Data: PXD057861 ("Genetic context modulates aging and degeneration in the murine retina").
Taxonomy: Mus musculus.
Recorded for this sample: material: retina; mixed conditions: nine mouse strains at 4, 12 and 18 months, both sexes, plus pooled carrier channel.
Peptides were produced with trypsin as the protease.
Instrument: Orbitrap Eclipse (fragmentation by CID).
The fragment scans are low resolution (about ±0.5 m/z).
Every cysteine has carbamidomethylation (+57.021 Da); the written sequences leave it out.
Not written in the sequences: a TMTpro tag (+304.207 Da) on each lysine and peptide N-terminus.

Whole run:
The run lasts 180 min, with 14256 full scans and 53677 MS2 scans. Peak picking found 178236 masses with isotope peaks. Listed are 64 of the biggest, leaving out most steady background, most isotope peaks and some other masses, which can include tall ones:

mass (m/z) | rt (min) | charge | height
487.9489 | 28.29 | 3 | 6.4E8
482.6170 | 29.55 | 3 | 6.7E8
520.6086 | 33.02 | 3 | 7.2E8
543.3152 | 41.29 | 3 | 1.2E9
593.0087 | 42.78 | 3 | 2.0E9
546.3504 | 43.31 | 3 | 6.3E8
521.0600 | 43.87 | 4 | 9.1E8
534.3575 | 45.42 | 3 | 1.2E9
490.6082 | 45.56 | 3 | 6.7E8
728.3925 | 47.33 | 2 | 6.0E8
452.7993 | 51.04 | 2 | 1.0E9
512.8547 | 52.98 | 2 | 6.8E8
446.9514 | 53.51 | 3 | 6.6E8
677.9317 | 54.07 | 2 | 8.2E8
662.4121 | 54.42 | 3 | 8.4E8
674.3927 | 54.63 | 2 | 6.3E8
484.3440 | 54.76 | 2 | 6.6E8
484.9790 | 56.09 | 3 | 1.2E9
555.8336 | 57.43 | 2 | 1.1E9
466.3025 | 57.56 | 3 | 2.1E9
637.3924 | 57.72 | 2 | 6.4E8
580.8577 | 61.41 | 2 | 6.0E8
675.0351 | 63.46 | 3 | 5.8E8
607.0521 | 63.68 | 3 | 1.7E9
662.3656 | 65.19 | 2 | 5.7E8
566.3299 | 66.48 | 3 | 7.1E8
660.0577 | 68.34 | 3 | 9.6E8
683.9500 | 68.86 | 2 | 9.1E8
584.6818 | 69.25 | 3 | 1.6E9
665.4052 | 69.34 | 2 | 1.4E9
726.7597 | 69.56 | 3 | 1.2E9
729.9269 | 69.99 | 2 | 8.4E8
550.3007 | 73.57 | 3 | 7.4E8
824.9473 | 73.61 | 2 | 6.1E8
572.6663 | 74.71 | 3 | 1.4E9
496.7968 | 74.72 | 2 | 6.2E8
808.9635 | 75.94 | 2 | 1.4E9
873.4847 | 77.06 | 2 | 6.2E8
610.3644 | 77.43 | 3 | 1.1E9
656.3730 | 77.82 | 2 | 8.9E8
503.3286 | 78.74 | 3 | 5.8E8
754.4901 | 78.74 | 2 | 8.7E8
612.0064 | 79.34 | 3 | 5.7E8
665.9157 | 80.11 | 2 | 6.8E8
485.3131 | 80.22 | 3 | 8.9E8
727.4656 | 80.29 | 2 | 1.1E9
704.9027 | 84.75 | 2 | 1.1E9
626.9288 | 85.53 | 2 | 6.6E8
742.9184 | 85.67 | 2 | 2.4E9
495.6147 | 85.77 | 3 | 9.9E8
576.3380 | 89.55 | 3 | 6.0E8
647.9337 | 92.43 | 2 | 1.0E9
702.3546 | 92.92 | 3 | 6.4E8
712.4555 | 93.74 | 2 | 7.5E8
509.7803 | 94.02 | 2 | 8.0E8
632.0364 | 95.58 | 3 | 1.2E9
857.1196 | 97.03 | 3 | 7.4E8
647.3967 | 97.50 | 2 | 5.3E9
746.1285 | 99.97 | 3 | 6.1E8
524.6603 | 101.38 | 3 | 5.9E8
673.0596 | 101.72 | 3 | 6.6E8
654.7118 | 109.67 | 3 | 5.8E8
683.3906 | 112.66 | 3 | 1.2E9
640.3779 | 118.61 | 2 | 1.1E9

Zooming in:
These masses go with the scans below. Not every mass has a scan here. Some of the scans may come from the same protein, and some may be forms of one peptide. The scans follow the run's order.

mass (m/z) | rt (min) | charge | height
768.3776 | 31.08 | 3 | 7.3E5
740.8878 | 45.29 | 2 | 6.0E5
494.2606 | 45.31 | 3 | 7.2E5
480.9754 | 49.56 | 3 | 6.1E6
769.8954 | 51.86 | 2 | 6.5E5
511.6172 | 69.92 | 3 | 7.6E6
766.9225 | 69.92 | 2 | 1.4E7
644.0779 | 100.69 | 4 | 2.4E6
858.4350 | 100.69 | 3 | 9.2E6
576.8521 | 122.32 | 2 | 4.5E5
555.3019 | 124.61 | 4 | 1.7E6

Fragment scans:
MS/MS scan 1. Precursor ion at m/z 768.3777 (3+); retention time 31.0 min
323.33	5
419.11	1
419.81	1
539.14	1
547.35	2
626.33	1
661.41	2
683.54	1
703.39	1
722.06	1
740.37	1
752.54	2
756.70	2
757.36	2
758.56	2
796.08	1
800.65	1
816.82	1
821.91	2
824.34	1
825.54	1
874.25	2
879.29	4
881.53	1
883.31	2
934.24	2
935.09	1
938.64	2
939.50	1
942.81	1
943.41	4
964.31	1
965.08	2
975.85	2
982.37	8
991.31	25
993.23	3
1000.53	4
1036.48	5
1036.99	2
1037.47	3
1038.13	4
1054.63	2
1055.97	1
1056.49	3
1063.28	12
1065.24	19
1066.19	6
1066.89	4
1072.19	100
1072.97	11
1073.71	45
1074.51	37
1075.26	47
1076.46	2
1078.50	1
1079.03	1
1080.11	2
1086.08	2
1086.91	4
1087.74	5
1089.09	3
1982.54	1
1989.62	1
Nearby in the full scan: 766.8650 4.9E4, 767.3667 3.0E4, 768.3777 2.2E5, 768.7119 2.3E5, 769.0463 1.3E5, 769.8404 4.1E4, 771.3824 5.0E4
Candidate peptides: unknown

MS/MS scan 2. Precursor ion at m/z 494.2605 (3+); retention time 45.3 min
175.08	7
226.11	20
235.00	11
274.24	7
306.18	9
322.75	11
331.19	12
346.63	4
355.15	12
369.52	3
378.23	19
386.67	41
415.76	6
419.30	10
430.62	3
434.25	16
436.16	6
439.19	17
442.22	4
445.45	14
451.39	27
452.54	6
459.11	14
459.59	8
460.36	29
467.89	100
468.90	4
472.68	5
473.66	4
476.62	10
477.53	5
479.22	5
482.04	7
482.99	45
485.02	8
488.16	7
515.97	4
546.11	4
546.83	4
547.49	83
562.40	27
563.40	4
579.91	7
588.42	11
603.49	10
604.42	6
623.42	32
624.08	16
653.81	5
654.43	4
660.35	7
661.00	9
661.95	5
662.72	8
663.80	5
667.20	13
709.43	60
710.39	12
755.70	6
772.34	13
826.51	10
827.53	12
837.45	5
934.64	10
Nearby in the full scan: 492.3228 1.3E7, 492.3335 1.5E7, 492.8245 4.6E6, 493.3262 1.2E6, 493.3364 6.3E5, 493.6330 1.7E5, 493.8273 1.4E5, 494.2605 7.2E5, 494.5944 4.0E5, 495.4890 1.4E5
Candidate peptides: {"NQPQFQQMR": "confident"}
Peak labels:
175.08	7	y1+
226.11	20	?
235.00	11	?
274.24	7	?
306.18	9	y2+
322.75	11	?
331.19	12	?
346.63	4	?
355.15	12	y5++
369.52	3	?
378.23	19	?
386.67	41	b4++
415.76	6	?
419.30	10	b1+ or y6++
430.62	3	?
434.25	16	y3+
436.16	6	?
439.19	17	?
442.22	4	?
445.45	14	?
451.39	27	b5-H2O++
452.54	6	?
459.11	14	?
459.59	8	?
460.36	29	b5++
467.89	100	y7++
468.90	4	?
472.68	5	?
473.66	4	?
476.62	10	?
477.53	5	?
479.22	5	?
482.04	7	?
482.99	45	?
485.02	8	?
488.16	7	?
515.97	4	?
546.11	4	?
546.83	4	?
547.49	83	b2+
562.40	27	y4+
563.40	4	y4+ isotope
579.91	7	?
588.42	11	b7++
603.49	10	?
604.42	6	?
623.42	32	?
624.08	16	?
653.81	5	b8++
654.43	4	?
660.35	7	?
661.00	9	?
661.95	5	?
662.72	8	?
663.80	5	?
667.20	13	?
709.43	60	y5+
710.39	12	y5+ isotope
755.70	6	?
772.34	13	?
826.51	10	?
827.53	12	?
837.45	5	y6+
934.64	10	y7+

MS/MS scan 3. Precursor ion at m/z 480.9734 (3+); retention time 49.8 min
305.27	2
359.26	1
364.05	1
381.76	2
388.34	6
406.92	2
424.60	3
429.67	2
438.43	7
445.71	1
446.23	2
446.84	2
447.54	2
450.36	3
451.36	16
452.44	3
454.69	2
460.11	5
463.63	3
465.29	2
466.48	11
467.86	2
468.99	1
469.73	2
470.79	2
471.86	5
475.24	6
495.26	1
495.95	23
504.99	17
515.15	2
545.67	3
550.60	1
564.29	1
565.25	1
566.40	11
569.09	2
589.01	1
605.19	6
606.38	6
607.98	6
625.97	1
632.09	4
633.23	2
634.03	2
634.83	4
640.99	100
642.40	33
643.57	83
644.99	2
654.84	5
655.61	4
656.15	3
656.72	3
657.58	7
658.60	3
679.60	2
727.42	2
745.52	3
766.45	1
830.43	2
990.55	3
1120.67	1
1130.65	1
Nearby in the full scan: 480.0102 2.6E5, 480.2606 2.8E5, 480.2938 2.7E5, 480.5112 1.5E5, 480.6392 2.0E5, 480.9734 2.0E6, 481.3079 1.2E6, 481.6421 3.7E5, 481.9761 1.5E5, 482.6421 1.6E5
Candidate peptides: {"RTLSIDK": "probable"}
Peak labels:
305.27	2	?
359.26	1	?
364.05	1	?
381.76	2	?
388.34	6	?
406.92	2	?
424.60	3	?
429.67	2	?
438.43	7	b5++
445.71	1	?
446.23	2	?
446.84	2	?
447.54	2	?
450.36	3	?
451.36	16	y1+
452.44	3	y1+ isotope
454.69	2	?
460.11	5	?
463.63	3	?
465.29	2	?
466.48	11	?
467.86	2	?
468.99	1	?
469.73	2	?
470.79	2	?
471.86	5	?
475.24	6	precursor-H2O+++
495.26	1	?
495.95	23	b6++
504.99	17	?
515.15	2	?
545.67	3	?
550.60	1	?
564.29	1	?
565.25	1	?
566.40	11	y2+
569.09	2	?
589.01	1	?
605.19	6	?
606.38	6	?
607.98	6	?
625.97	1	?
632.09	4	?
633.23	2	?
634.03	2	?
634.83	4	?
640.99	100	?
642.40	33	?
643.57	83	?
644.99	2	?
654.84	5	?
655.61	4	?
656.15	3	?
656.72	3	?
657.58	7	b3-H2O+
658.60	3	b3-H2O+ isotope
679.60	2	?
727.42	2	?
745.52	3	b4-NH3+
766.45	1	?
830.43	2	?
990.55	3	b6+
1120.67	1	?
1130.65	1	?

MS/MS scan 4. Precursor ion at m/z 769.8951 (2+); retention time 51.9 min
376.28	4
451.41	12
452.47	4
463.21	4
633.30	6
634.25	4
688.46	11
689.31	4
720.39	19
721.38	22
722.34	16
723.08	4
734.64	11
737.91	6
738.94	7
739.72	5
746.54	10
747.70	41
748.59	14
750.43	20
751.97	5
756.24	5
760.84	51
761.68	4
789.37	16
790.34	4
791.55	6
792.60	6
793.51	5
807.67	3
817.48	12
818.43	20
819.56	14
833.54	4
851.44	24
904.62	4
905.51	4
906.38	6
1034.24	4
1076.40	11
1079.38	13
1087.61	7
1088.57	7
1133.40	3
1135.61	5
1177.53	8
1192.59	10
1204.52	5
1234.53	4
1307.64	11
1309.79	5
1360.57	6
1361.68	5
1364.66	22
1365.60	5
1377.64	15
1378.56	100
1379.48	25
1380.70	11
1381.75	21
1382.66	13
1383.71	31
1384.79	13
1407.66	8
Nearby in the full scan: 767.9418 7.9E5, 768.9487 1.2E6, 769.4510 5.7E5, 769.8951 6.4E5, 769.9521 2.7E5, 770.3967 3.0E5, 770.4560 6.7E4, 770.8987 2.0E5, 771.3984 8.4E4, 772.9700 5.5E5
Candidate peptides: {"GTGTETPMIGDR": "confident"}
Peak labels:
376.28	4	?
451.41	12	?
452.47	4	?
463.21	4	b2+
633.30	6	?
634.25	4	?
688.46	11	y6+
689.31	4	y6+ isotope
720.39	19	?
721.38	22	?
722.34	16	?
723.08	4	?
734.64	11	?
737.91	6	?
738.94	7	?
739.72	5	?
746.54	10	?
747.70	41	?
748.59	14	?
750.43	20	b5+
751.97	5	?
756.24	5	?
760.84	51	precursor-H2O++
761.68	4	?
789.37	16	y7+
790.34	4	y7+ isotope
791.55	6	?
792.60	6	?
793.51	5	?
807.67	3	?
817.48	12	?
818.43	20	?
819.56	14	?
833.54	4	b6-H2O+
851.44	24	b6+
904.62	4	?
905.51	4	?
906.38	6	?
1034.24	4	?
1076.40	11	y10+
1079.38	13	b8+
1087.61	7	?
1088.57	7	?
1133.40	3	?
1135.61	5	?
1177.53	8	y11+
1192.59	10	b9+
1204.52	5	?
1234.53	4	?
1307.64	11	?
1309.79	5	?
1360.57	6	?
1361.68	5	?
1364.66	22	b11+
1365.60	5	b11+ isotope
1377.64	15	?
1378.56	100	?
1379.48	25	?
1380.70	11	?
1381.75	21	?
1382.66	13	?
1383.71	31	?
1384.79	13	?
1407.66	8	?

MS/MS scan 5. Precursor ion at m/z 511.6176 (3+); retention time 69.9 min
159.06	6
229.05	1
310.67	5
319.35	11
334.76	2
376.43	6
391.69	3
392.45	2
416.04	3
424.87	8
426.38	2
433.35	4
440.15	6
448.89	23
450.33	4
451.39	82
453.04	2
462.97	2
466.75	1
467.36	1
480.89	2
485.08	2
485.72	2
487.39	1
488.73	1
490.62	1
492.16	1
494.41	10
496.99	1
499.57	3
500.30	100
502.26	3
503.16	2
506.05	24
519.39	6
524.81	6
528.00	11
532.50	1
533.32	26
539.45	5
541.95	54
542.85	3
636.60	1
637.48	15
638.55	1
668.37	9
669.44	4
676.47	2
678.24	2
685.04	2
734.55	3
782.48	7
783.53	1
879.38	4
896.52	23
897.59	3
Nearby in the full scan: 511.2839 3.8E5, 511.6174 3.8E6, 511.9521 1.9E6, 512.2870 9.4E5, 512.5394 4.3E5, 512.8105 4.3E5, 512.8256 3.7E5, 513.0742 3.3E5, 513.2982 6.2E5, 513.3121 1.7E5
Candidate peptides: {"SFENNWK": "confident"}
Peak labels:
159.06	6	imm W
229.05	1	?
310.67	5	?
319.35	11	y2++
334.76	2	?
376.43	6	y3++
391.69	3	b4++
392.45	2	?
416.04	3	?
424.87	8	?
426.38	2	?
433.35	4	?
440.15	6	?
448.89	23	b5++
450.33	4	?
451.39	82	y1+
453.04	2	?
462.97	2	?
466.75	1	?
467.36	1	?
480.89	2	?
485.08	2	?
485.72	2	?
487.39	1	?
488.73	1	?
490.62	1	?
492.16	1	?
494.41	10	?
496.99	1	?
499.57	3	?
500.30	100	?
502.26	3	?
503.16	2	?
506.05	24	precursor-H2O+++
519.39	6	?
524.81	6	?
528.00	11	?
532.50	1	?
533.32	26	?
539.45	5	b2+
541.95	54	b6++
542.85	3	?
636.60	1	?
637.48	15	y2+
638.55	1	y2+ isotope
668.37	9	b3+
669.44	4	b3+ isotope
676.47	2	?
678.24	2	?
685.04	2	?
734.55	3	y3-NH3+
782.48	7	b4+
783.53	1	b4+ isotope
879.38	4	?
896.52	23	b5+
897.59	3	b5+ isotope

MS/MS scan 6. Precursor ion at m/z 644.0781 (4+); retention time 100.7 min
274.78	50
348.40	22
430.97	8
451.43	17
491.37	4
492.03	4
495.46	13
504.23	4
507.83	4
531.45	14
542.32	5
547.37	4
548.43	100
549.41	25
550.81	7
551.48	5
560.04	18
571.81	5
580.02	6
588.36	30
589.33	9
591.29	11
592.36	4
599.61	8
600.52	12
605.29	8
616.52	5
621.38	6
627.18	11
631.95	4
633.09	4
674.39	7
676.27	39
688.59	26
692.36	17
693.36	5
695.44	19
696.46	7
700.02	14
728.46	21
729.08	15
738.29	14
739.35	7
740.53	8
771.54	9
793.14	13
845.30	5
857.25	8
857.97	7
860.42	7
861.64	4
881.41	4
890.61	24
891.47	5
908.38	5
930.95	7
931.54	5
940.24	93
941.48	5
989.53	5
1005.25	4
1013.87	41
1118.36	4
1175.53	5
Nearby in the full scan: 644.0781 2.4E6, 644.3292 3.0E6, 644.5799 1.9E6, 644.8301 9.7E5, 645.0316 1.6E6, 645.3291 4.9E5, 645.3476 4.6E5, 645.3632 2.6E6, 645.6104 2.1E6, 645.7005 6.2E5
Candidate peptides: {"WNSPAEEGLSDCEVFPK": "confident"}
Peak labels:
274.78	50	y2++
348.40	22	y3++
430.97	8	?
451.43	17	y1+
491.37	4	b1+
492.03	4	?
495.46	13	b6++
504.23	4	?
507.83	4	?
531.45	14	y2-NH3+
542.32	5	y6++
547.37	4	?
548.43	100	y2+
549.41	25	y2+ isotope
550.81	7	?
551.48	5	?
560.04	18	b7++
571.81	5	?
580.02	6	?
588.36	30	b8++
589.33	9	?
591.29	11	?
592.36	4	?
599.61	8	?
600.52	12	?
605.29	8	b2+
616.52	5	?
621.38	6	?
627.18	11	?
631.95	4	?
633.09	4	?
674.39	7	b3-H2O+
676.27	39	?
688.59	26	b10++
692.36	17	b3+
693.36	5	b3+ isotope
695.44	19	y3+
696.46	7	y3+ isotope
700.02	14	y9++
728.46	21	y10++
729.08	15	?
738.29	14	?
739.35	7	?
740.53	8	?
771.54	9	b4-H2O+
793.14	13	y11++
845.30	5	?
857.25	8	y12++
857.97	7	?
860.42	7	b5+
861.64	4	?
881.41	4	?
890.61	24	b13++
891.47	5	?
908.38	5	?
930.95	7	b14-H2O++
931.54	5	?
940.24	93	b14++
941.48	5	?
989.53	5	b6+
1005.25	4	?
1013.87	41	b15++
1118.36	4	?
1175.53	5	b8+

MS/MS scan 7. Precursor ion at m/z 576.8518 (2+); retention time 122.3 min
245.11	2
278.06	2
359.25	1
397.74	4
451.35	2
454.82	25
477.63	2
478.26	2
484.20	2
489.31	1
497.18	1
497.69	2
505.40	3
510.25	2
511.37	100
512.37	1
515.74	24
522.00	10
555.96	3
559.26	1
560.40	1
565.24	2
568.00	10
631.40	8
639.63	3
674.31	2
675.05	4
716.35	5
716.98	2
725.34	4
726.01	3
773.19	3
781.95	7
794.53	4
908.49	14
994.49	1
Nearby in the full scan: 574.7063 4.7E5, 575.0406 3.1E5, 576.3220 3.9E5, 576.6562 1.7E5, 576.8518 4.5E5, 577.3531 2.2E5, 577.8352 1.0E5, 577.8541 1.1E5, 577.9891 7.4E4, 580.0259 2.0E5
Candidate peptides: {"LAAAYNLL": "confident"}
Peak labels:
245.11	2	?
278.06	2	?
359.25	1	y3+
397.74	4	?
451.35	2	?
454.82	25	?
477.63	2	?
478.26	2	?
484.20	2	?
489.31	1	?
497.18	1	?
497.69	2	?
505.40	3	y4-NH3+
510.25	2	?
511.37	100	?
512.37	1	?
515.74	24	?
522.00	10	y4+
555.96	3	?
559.26	1	?
560.40	1	?
565.24	2	?
568.00	10	precursor-H2O++
631.40	8	b4+
639.63	3	?
674.31	2	?
675.05	4	?
716.35	5	?
716.98	2	?
725.34	4	?
726.01	3	?
773.19	3	?
781.95	7	?
794.53	4	b5+
908.49	14	b6+
994.49	1	?

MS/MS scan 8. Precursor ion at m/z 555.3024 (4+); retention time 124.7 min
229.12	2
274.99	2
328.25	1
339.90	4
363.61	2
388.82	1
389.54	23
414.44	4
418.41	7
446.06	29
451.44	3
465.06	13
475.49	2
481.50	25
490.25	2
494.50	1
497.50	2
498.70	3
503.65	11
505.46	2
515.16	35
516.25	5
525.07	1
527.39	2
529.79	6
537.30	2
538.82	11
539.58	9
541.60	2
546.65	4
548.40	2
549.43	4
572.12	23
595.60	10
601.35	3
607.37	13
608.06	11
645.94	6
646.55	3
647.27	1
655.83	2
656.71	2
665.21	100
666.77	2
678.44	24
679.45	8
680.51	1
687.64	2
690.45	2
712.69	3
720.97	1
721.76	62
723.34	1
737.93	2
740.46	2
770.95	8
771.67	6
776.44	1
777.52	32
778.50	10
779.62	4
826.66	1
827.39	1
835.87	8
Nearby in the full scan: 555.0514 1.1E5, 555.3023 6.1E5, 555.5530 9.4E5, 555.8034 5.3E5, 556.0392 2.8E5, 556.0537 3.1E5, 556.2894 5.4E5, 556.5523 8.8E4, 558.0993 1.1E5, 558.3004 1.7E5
Candidate peptides: {"IMEVIDAITTTAQSHQR": "confident"}
Peak labels:
229.12	2	?
274.99	2	?
328.25	1	?
339.90	4	?
363.61	2	?
388.82	1	?
389.54	23	b4++
414.44	4	y7++
418.41	7	b1+
446.06	29	b5++
451.44	3	?
465.06	13	y8++
475.49	2	?
481.50	25	y13+++
490.25	2	?
494.50	1	?
497.50	2	?
498.70	3	?
503.65	11	?
505.46	2	?
515.16	35	y9++
516.25	5	?
525.07	1	?
527.39	2	y4+
529.79	6	?
537.30	2	?
538.82	11	b7++
539.58	9	?
541.60	2	?
546.65	4	?
548.40	2	?
549.43	4	b2+
572.12	23	y10++
595.60	10	b8++
601.35	3	?
607.37	13	y11++
608.06	11	?
645.94	6	b9++
646.55	3	?
647.27	1	?
655.83	2	?
656.71	2	?
665.21	100	y12++
666.77	2	?
678.44	24	b3+
679.45	8	b3+ isotope
680.51	1	?
687.64	2	?
690.45	2	?
712.69	3	?
720.97	1	?
721.76	62	y13++
723.34	1	?
737.93	2	?
740.46	2	?
770.95	8	y14++
771.67	6	?
776.44	1	?
777.52	32	b4+
778.50	10	b4+ isotope
779.62	4	?
826.66	1	?
827.39	1	?
835.87	8	y15++

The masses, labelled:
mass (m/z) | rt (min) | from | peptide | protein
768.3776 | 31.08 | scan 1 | unknown | -
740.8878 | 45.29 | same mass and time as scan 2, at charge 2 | NQPQFQQMR | Rad23b
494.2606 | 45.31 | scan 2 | NQPQFQQMR | Rad23b
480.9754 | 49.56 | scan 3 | RTLSIDK | Pfkl (or a close relative)
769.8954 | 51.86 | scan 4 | GTGTETPMIGDR | Fkbp4
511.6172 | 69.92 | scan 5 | SFENNWK | Pfkl
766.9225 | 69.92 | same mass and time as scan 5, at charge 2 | SFENNWK | Pfkl
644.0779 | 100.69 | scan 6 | WNSPAEEGLSDCEVFPK | Hspa4
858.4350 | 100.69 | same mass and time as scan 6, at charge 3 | WNSPAEEGLSDCEVFPK | Hspa4
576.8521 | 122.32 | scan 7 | LAAAYNLL | Pfkl
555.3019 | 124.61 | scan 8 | IMEVIDAITTTAQSHQR | Pfkl

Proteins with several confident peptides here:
- Scans 3, 5, 7 and 8: 4 peptides of ATP-dependent 6-phosphofructokinase, liver type (Pfkl, P12382). These scans cover residues 99-106, 185-201, 377-383 and 772-778 of its 780 residues. 1 of the peptides could also come from a close relative.